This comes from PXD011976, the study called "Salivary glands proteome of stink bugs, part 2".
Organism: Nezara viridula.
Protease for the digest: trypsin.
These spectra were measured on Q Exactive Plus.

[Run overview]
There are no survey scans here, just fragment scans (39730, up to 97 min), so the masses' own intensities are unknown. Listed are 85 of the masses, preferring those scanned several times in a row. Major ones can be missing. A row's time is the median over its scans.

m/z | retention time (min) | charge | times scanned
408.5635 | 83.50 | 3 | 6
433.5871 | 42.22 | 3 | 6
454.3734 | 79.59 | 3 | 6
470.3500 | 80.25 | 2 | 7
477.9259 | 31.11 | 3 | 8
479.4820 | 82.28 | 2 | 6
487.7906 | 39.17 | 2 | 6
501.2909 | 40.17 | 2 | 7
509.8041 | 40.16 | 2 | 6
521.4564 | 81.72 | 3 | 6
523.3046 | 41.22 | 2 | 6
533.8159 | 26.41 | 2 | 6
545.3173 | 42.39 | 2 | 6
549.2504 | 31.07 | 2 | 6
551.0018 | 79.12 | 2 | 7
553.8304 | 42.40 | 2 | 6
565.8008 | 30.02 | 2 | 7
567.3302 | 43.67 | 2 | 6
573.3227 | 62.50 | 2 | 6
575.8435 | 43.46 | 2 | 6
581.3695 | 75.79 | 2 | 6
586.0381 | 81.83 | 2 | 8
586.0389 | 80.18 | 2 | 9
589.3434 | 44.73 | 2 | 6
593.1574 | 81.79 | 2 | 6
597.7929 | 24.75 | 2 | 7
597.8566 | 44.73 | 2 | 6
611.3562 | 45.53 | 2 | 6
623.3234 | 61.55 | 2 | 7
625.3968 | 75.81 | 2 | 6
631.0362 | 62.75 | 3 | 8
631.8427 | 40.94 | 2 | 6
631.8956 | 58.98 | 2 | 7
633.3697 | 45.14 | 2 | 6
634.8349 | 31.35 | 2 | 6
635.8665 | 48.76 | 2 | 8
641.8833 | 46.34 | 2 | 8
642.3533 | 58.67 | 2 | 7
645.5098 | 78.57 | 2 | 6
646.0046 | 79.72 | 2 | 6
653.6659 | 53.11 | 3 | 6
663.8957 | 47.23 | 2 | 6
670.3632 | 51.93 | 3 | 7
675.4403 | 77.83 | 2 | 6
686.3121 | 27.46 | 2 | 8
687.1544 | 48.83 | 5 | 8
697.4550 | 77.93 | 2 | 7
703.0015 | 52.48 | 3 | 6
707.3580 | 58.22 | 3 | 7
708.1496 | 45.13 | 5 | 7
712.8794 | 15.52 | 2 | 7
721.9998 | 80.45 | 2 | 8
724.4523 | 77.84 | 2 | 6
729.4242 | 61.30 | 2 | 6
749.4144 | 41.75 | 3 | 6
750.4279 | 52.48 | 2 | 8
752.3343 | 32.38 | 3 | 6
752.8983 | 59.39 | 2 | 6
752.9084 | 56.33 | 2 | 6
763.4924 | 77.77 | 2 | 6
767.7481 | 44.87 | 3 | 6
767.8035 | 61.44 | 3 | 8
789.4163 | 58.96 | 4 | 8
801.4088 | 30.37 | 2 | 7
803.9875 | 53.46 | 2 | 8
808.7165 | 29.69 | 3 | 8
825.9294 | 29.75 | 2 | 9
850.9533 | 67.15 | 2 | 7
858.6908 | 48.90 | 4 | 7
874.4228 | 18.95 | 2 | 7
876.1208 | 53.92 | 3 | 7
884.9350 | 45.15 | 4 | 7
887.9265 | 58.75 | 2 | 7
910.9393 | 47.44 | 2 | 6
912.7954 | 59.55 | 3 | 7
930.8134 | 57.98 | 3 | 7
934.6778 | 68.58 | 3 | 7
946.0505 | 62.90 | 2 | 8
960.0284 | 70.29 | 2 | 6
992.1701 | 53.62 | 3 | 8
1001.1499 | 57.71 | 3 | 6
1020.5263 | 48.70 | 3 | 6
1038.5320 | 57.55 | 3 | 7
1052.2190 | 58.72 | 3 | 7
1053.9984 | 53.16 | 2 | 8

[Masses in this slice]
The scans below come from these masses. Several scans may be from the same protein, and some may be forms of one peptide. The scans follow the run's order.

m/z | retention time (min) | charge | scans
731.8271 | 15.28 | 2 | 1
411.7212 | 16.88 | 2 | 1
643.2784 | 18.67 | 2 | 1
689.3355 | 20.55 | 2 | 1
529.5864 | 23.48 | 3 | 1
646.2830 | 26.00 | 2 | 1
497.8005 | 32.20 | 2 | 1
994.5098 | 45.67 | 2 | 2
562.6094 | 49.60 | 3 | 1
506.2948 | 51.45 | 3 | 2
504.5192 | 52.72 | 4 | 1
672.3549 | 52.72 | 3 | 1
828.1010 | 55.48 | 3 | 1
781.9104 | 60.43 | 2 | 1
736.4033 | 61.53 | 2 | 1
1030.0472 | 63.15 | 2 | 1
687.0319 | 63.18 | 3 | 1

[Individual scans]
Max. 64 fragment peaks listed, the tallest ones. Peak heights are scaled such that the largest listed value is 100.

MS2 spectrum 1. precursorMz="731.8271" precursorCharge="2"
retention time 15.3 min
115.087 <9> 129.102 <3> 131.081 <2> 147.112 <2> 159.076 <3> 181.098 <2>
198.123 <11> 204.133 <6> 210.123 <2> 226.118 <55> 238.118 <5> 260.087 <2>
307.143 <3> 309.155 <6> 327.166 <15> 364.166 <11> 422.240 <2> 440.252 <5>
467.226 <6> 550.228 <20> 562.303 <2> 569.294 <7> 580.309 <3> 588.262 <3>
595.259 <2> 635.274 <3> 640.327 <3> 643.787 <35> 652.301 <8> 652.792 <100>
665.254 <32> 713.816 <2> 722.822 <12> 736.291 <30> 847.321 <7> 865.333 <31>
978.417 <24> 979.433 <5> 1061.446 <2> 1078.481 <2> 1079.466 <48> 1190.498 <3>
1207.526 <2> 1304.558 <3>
Top candidate: no peptide assigned

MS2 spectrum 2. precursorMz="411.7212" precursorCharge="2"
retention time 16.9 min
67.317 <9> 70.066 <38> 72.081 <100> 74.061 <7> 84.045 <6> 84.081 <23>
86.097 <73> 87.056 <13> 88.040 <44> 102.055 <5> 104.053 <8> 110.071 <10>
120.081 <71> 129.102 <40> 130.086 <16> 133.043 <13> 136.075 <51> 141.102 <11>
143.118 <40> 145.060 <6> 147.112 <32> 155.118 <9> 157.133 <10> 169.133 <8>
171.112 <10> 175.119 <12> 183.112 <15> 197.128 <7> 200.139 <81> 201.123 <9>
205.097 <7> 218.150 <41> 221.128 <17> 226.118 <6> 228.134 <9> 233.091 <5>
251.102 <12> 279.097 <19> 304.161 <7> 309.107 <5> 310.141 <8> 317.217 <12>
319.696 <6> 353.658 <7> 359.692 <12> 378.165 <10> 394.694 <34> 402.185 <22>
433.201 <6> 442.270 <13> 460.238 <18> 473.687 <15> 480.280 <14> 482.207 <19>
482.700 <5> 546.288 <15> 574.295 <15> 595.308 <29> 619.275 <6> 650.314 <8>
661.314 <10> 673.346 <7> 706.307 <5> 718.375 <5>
Top candidate: NIDYVAK (confidence 0.95)
Annotated peaks:
72.081: imm. V
200.139: a2
86.097: imm. L/I
136.075: imm. Y
88.040: imm. D
218.150: y2
129.102: y1-H2O
147.112: y1
595.308: y5
84.081: imm. K-NH3
130.086: y1-NH3
480.280: y4
87.056: a1
317.217: y3
378.165: DYV internal
201.123: y2-NH3
228.134: b2

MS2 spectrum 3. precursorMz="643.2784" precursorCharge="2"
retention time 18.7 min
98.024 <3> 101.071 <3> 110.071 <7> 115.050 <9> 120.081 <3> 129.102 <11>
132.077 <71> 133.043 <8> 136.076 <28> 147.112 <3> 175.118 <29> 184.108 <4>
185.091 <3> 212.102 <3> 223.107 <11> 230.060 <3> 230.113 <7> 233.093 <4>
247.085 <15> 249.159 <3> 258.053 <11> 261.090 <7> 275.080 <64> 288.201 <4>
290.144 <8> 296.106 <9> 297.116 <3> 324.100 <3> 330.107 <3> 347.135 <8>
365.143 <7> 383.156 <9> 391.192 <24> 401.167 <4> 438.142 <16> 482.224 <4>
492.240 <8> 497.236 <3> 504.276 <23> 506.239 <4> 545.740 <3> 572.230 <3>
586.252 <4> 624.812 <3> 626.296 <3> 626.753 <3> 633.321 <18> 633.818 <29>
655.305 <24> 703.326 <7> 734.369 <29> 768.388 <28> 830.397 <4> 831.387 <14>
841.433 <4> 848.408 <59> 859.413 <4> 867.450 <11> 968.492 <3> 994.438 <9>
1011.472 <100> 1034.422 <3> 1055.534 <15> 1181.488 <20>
Top candidate: NC(cam)YNTELTDR (confidence 0.99)
Annotated peaks:
1011.472: y8
275.080: b2
848.408: y7
734.369: y6
175.118: y1
136.076: imm. Y
391.192: y3
504.276: y4
633.321: y5
438.142: b3
247.085: a2
831.387: y7-NH3
258.053: b2-NH3
296.106: C(cam)Y-CO internal
994.438: y8-NH3
290.144: y2
133.043: imm. C(cam)
830.397: y7-H2O
586.252: y9++
506.239: y8++
497.236: y8-H2O++
324.100: C(cam)Y internal

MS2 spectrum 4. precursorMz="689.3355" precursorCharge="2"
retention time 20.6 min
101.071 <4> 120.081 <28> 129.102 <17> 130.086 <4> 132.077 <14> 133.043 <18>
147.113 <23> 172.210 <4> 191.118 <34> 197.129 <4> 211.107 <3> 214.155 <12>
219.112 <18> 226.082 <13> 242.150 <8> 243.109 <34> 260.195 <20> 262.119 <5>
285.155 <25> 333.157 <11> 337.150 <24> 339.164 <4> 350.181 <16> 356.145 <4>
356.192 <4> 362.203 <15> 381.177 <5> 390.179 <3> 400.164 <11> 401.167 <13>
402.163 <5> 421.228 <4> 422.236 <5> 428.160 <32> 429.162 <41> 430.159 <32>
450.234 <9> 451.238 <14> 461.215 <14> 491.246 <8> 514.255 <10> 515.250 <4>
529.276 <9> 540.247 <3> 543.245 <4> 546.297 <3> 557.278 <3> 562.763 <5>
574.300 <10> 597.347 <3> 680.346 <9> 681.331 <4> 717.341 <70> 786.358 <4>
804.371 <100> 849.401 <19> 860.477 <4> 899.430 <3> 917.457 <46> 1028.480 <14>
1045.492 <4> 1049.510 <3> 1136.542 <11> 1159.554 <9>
Top candidate: AFNQLSPEESQK (confidence 0.99)
Annotated peaks:
804.371: y7
717.341: y6
917.457: y8
191.118: a2
243.109: NQ internal
120.081: imm. F
147.113: y1
219.112: b2
129.102: y1-H2O
362.203: y3
1028.480: y9-NH3
461.215: b4
214.155: QL-CO internal
333.157: b3
574.300: b5
514.255: y9-H2O++
1159.554: y10
242.150: QL internal
491.246: y4
262.119: FN internal
130.086: y1-NH3
786.358: y7-H2O
356.145: PEE internal
101.071: imm. Q
356.192: NQL internal
390.179: FNQ internal

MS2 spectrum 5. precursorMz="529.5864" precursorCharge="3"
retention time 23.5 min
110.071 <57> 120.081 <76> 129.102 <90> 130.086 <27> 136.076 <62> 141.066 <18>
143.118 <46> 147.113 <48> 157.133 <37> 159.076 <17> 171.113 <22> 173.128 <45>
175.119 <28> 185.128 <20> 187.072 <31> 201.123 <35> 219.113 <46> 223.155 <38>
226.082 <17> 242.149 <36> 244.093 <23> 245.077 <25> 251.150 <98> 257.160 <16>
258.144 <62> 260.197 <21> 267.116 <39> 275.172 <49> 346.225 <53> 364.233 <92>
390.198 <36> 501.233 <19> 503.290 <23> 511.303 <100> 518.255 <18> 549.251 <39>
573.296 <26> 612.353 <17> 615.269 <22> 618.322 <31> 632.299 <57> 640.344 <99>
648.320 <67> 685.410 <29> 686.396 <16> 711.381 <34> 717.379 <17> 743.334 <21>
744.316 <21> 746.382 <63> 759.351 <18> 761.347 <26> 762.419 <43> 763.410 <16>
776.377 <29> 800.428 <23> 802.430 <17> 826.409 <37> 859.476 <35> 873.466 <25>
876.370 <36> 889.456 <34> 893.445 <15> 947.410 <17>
Top candidate: HLIFEADENQDQK (confidence 0.99)
Annotated peaks:
511.303: b4
640.344: b5
251.150: b2
364.233: b3
129.102: y1-H2O
120.081: imm. F
258.144: y2-NH3
632.299: y5
110.071: imm. H
346.225: b3-H2O
275.172: y2
147.113: y1
223.155: a2
826.409: b7
876.370: y7
390.198: y3
711.381: b6
187.072: AD internal
130.086: y1-NH3
761.347: y6
245.077: DE internal
244.093: EN internal
615.269: y5-NH3
743.334: y6-H2O
744.316: y6-NH3
501.233: y4-NH3
518.255: y4
226.082: EN-H2O internal
947.410: y8
159.076: AD-CO internal
612.353: a5
257.160: y2-H2O

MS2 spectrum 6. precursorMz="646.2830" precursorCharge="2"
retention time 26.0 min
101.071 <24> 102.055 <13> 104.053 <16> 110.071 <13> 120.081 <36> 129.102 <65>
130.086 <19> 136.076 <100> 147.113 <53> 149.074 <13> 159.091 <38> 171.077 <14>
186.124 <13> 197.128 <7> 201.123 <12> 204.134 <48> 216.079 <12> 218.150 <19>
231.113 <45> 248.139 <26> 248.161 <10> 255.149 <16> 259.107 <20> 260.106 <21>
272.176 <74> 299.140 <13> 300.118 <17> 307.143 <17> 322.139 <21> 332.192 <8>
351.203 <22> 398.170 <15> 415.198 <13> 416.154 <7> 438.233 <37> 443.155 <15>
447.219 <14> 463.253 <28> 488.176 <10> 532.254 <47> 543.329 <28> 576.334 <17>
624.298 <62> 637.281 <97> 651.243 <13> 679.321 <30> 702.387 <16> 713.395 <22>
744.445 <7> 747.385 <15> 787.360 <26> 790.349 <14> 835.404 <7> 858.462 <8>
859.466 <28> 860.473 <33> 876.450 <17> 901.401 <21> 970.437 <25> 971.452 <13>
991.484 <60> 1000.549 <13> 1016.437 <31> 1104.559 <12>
Top candidate: QFDNYGESFGK (confidence 0.99)
Annotated peaks:
136.076: imm. Y
637.281: parent-H2O++
129.102: y1-H2O
624.298: y6
147.113: y1
204.134: y2
438.233: y4
120.081: imm. F
1016.437: y9
787.360: y7
248.139: a2
101.071: a1
351.203: y3
901.401: y8
259.107: b2-NH3
130.086: y1-NH3
186.124: y2-H2O
102.055: imm. E
651.243: b5-NH3
488.176: b4-NH3
Another precursor seems to contribute: WIDYHISQTK (2+), giving y2 248.161, b3 415.198, y4 463.253, y5 576.334, y6 713.395, y7 876.450, y8 991.484

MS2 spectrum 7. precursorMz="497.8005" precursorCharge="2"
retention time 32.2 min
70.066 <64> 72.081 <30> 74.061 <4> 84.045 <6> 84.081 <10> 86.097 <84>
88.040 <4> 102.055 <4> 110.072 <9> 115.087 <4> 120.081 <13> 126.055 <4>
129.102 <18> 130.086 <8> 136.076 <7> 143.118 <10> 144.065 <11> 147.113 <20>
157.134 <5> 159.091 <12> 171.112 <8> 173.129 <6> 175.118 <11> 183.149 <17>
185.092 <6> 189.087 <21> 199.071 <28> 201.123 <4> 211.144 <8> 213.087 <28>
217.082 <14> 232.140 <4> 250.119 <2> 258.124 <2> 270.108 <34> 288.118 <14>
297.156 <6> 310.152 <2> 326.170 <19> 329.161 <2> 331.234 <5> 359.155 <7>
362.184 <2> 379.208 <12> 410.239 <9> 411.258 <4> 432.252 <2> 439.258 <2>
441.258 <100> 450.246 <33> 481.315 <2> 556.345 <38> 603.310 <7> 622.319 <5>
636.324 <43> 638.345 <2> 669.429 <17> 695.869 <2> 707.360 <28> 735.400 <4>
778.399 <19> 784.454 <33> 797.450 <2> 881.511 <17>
Top candidate: LPDLPQAIK (confidence 0.99)
Annotated peaks:
441.258: y8++
86.097: imm. L/I
70.066: imm. P
556.345: y5
784.454: y7
213.087: PD internal
147.113: y1
326.170: b3
129.102: y1-H2O
669.429: y6
881.511: y8
183.149: a2
84.081: imm. K-NH3
410.239: LPQA internal
211.144: b2
130.086: y1-NH3
84.045: imm. Q-NH3
185.092: PD-CO internal
297.156: PQA internal
622.319: PDLPQA internal
331.234: y3
88.040: imm. D
411.258: a4
735.400: b7
432.252: y8-H2O++
439.258: b4
Another precursor seems to contribute: DTAAWAFGR (2+), giving y1 175.118, b2 217.082, y2 232.140, b3 288.118, b4 359.155, y3 379.208, y4 450.246, y5 636.324, y6 707.360, y7 778.399

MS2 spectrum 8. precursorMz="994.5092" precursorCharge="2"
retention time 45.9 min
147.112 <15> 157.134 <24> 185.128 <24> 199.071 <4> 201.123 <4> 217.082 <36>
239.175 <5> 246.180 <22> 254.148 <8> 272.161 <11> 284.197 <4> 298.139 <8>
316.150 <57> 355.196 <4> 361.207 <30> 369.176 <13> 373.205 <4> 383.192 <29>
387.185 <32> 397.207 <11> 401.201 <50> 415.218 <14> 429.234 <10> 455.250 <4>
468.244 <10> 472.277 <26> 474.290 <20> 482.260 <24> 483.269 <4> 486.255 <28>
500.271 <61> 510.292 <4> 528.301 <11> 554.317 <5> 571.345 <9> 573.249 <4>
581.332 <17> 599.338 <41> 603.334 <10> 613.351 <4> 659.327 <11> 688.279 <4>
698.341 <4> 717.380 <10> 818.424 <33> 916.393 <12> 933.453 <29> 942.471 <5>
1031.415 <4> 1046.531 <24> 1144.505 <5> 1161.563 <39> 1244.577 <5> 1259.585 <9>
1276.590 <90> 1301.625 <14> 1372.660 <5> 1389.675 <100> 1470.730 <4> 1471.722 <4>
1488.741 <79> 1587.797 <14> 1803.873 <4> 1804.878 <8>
Top candidate: AISEVVLDDLDTNEIDVK (confidence 0.99)
Annotated peaks:
1389.675: y12
1276.590: y11
1488.741: y13
500.271: b5
316.150: SEV internal
401.201: b4
599.338: b6
1161.563: y10
217.082: SE internal
818.424: y7
361.207: y3
383.192: b4-H2O
933.453: y8
472.277: a5
185.128: b2
157.134: a2
482.260: b5-H2O
1046.531: y9
246.180: y2
474.290: y4
581.332: b6-H2O
147.112: y1
1587.797: y14
415.218: SEVV internal
272.161: b3
603.334: y5
717.380: y6
429.234: ISEV internal
571.345: a6
254.148: b3-H2O
298.139: SEV-H2O internal
1804.878: y16 13C
1372.660: y12-NH3
942.471: b9
1471.722: y13-NH3
373.205: a4
1470.730: y13-H2O
1803.873: y16
201.123: IS internal
199.071: SE-H2O internal

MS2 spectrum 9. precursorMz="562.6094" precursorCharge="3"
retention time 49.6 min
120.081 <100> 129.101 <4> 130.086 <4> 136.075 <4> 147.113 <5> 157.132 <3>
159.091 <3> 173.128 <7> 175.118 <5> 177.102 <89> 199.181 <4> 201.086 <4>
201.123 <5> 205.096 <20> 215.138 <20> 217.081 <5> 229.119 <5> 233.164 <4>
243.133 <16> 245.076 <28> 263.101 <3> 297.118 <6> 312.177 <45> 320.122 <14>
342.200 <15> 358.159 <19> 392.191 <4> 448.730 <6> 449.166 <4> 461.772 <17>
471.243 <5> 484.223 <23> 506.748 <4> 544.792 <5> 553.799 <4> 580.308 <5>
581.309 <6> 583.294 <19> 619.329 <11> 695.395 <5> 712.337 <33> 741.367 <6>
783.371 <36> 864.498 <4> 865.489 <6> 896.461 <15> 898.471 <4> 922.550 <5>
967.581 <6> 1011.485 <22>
Top candidate: GFDELLDLAEVGDHR (confidence 0.99)
Annotated peaks:
120.081: imm. F
177.102: a2
312.177: y2
783.371: y7
712.337: y6
245.076: DE internal
484.223: y4
1011.485: y9
215.138: EL-CO internal
205.096: b2
358.159: DEL internal
583.294: y5
243.133: EL internal
896.461: y8
342.200: LLD internal
320.122: b3
619.329: y11++
741.367: y13++
448.730: y8++
471.243: DELL internal
175.118: y1
217.081: DE-CO internal
201.123: LD-CO internal
229.119: LD internal
201.086: AE internal
449.166: b4
392.191: y7++
263.101: FD internal

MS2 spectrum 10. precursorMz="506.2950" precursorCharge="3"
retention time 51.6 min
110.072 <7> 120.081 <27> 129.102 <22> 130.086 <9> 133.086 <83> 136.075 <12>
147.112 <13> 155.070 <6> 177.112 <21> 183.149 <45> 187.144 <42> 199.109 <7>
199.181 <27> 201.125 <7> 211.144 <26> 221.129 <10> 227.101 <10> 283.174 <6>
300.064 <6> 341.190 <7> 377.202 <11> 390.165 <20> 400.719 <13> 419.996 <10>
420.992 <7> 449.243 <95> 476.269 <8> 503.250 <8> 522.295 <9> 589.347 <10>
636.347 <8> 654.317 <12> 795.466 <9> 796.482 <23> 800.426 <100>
Top candidate: unassigned

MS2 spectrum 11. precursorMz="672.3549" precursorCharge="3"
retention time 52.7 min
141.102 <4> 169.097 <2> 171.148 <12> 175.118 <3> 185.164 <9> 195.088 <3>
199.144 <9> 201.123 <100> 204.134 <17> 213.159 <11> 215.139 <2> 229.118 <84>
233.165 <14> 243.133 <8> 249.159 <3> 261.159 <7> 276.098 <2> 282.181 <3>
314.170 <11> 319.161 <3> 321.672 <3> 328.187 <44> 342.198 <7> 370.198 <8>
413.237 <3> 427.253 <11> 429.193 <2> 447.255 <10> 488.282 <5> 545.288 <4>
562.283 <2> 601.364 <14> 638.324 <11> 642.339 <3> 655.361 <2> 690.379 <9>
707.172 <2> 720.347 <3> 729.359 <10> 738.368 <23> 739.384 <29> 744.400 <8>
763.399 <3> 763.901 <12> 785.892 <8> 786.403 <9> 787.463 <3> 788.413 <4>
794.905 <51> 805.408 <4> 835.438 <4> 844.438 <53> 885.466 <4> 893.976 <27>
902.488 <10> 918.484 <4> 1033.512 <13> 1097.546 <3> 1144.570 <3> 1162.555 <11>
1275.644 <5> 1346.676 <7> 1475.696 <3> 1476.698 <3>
Top candidate: DLVVLEALEDIDKDKDGK (confidence 0.99)
Annotated peaks:
201.123: a2
229.118: b2
844.438: y15++
794.905: y14++
328.187: b3
893.976: y16++
738.368: y13++
204.134: y2
1033.512: y9
171.148: VV-CO internal
213.159: LV internal
314.170: LEA internal
427.253: b4
1162.555: y10
638.324: y11++
447.255: y4
729.359: y13-H2O++
690.379: y6
199.144: VV internal
185.164: LV-CO internal
786.403: y14-NH3++
243.133: LE internal
785.892: y14-H2O++
1346.676: y12
1275.644: y11
835.438: y15-H2O++
885.466: y16-NH3++
805.408: y7
918.484: y8
319.161: y3
413.237: VLEA internal
215.139: LE-CO internal
562.283: y5

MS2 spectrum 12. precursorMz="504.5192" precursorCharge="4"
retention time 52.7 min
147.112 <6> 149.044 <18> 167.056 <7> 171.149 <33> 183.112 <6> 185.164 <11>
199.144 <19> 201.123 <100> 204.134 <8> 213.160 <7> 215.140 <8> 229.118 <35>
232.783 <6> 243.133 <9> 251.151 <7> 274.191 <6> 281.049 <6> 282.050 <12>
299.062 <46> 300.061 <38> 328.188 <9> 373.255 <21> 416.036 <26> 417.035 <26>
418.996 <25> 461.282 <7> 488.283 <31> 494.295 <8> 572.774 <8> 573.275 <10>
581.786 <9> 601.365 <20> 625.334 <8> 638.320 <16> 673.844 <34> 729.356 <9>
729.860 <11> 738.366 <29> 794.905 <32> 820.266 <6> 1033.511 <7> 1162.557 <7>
Same neutral mass as scan 11, at another charge and at about the same time. Shared peaks include that scan's b2, b3, y2, y9, y10, y11++, y13++ and y14++.
Top candidate: DLVVLEALEDIDKDKDGK (confidence 0.99)
Annotated peaks:
201.123: a2
229.118: b2
673.844: y12++
171.149: VV-CO internal
794.905: y14++
738.366: y13++
199.144: VV internal
638.320: y11++
729.860: y13-NH3++
185.164: LV-CO internal
573.275: y10-NH3++
328.188: b3
729.356: y13-H2O++
243.133: LE internal
581.786: y10++
204.134: y2
572.774: y10-H2O++
215.140: LE-CO internal
213.160: LV internal
1162.557: y10
1033.511: y9
147.112: y1

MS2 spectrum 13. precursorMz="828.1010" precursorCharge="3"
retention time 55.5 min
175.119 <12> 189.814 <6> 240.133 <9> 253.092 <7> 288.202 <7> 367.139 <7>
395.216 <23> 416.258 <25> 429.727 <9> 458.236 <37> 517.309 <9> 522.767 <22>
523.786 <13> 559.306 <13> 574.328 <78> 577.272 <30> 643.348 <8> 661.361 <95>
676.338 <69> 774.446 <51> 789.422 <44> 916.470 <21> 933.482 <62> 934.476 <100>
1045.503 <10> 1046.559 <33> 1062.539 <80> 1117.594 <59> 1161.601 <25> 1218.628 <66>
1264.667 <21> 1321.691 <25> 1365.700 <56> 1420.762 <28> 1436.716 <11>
Top candidate: HDNPLVLSGLAFGVQC(cam)LSGTGALR (confidence 0.99)
Annotated peaks:
934.476: y9
661.361: y7
1062.539: y10
574.328: y6
676.338: b6
1218.628: y12
933.482: b9
1117.594: b11
1365.700: y13
774.446: y8
789.422: b7
458.236: b9-H2O++
1046.559: b10
577.272: b5
1420.762: b14
1321.691: b13
416.258: y4
1161.601: y11
395.216: b7++
522.767: y10-H2O++
1264.667: b12
523.786: b10++
559.306: b11++
175.119: y1
1436.716: y14
1045.503: y10-NH3
517.309: y5
429.727: b8-H2O++
643.348: y7-H2O
367.139: b3
253.092: b2
288.202: y2

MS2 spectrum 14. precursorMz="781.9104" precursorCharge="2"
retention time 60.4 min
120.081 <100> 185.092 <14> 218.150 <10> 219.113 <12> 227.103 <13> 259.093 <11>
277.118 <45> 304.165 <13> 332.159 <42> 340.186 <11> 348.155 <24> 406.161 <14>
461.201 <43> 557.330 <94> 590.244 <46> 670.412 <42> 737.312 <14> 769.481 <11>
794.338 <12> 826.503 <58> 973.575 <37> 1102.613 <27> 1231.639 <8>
Top candidate: (ac)-AAFEEFGVLPEIAK (confidence 0.99)
Annotated peaks:
120.081: imm. F
557.330: y5
826.503: y8
590.244: b5
277.118: FE internal
461.201: b4
670.412: y6
332.159: b3
973.575: y9
1102.613: y10
348.155: AFE internal
406.161: FEE internal
185.092: b2
737.312: b6
304.165: a3
227.103: PE internal
219.113: AF internal
794.338: b7
340.186: LPE internal
769.481: y7
259.093: EE internal
218.150: y2

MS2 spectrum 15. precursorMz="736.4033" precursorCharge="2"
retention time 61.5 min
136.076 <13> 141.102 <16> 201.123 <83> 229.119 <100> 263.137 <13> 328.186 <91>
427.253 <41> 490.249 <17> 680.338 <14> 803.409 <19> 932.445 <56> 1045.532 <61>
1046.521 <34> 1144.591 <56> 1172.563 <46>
Compared with scan 11, the neutral mass is about 543.25 Da lighter. Recurring here: scan 11's b2, b3 and b4. Moved by the same mass: scan 11's y9 to 490.249 (y4 here), y12 to 803.409 (y7 here).
Top candidate: DLVVLEALEDIDK (confidence 0.90)
Annotated peaks:
229.119: b2
328.186: b3
201.123: a2
1045.532: y9
932.445: y8
1144.591: y10
427.253: b4
803.409: y7
490.249: y4

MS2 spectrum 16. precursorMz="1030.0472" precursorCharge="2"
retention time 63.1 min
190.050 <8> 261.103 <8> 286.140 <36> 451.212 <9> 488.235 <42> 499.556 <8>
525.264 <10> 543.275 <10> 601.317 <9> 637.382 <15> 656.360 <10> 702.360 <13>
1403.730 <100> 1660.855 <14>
Top candidate: GIDIGSLPFVMNLTLPDEK (confidence 0.90)
Annotated peaks:
1403.730: y12
488.235: y4
286.140: b3
1660.855: y15
702.360: y6
525.264: b6-H2O
656.360: b7
543.275: b6
601.317: y5

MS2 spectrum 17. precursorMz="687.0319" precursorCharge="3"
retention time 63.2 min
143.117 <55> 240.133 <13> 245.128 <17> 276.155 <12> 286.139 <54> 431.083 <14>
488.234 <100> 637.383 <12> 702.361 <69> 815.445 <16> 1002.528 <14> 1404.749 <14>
The same neutral mass as scan 16, in a different charge state and at about the same time. Shared peaks include scan 16's b3, y4 and y6.
Top candidate: GIDIGSLPFVMNLTLPDEK (confidence 0.90)
Annotated peaks:
488.234: y4
702.361: y6
143.117: a2
286.139: b3
245.128: PF internal
815.445: y7
276.155: y2

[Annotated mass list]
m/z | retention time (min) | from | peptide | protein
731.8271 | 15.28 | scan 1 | unknown | -
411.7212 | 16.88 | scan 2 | NIDYVAK | Aspartate aminotransferase (A0A9P0HL47)
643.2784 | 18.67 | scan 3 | NC(cam)YNTELTDR | ATP-dependent RNA helicase (A0A9P0MEV1)
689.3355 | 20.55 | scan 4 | AFNQLSPEESQK | Reticulocalbin-3 (A0A9P0E7S7)
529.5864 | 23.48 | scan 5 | HLIFEADENQDQK | Reticulocalbin-3 (A0A9P0E7S7)
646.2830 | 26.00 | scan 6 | QFDNYGESFGK | ATP-dependent RNA helicase (A0A9P0MEV1)
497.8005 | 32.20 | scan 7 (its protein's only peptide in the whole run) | LPDLPQAIK | AP complex mu/sigma subunit domain-containing protein (A0A9P0MSJ9) (rests on one peptide)
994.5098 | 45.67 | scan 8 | AISEVVLDDLDTNEIDVK | Aspartate aminotransferase (A0A9P0HL47)
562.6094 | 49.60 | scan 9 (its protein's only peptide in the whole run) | GFDELLDLAEVGDHR | 4'-phosphopantetheine phosphatase (A0A9P0MU96) (rests on one peptide)
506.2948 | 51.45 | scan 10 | unknown | -
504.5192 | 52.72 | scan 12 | DLVVLEALEDIDKDKDGK | Reticulocalbin-3 (A0A9P0E7S7)
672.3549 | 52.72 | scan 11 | DLVVLEALEDIDKDKDGK | Reticulocalbin-3 (A0A9P0E7S7)
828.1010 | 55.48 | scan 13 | HDNPLVLSGLAFGVQC(cam)LSGTGALR | Aspartate aminotransferase (A0A9P0HL47)
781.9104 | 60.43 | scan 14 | (ac)-AAFEEFGVLPEIAK | ATP-dependent RNA helicase (A0A9P0MEV1)
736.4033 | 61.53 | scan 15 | DLVVLEALEDIDK | Reticulocalbin-3 (A0A9P0E7S7)
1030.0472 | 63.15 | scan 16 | GIDIGSLPFVMNLTLPDEK | ATP-dependent RNA helicase (A0A9P0MEV1)
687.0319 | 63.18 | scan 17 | GIDIGSLPFVMNLTLPDEK | ATP-dependent RNA helicase (A0A9P0MEV1)

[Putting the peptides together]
- Scans 2, 8 and 13: 3 peptides of Aspartate aminotransferase (NEZAVI_LOCUS13011, A0A9P0HL47). These scans cover residues 88-111 and 389-413 of its 417 residues.
- Scans 3, 6, 14, 16 and 17: 4 peptides of ATP-dependent RNA helicase (NEZAVI_LOCUS6740, A0A9P0MEV1). These scans cover residues 2-15, 178-188, 571-589 and 632-641 of its 731 residues.
- Scans 4, 5, 11, 12 and 15: 4 peptides of Reticulocalbin-3 (NEZAVI_LOCUS4444, A0A9P0E7S7). These scans cover residues 59-70, 194-211 and 276-288 of its 319 residues.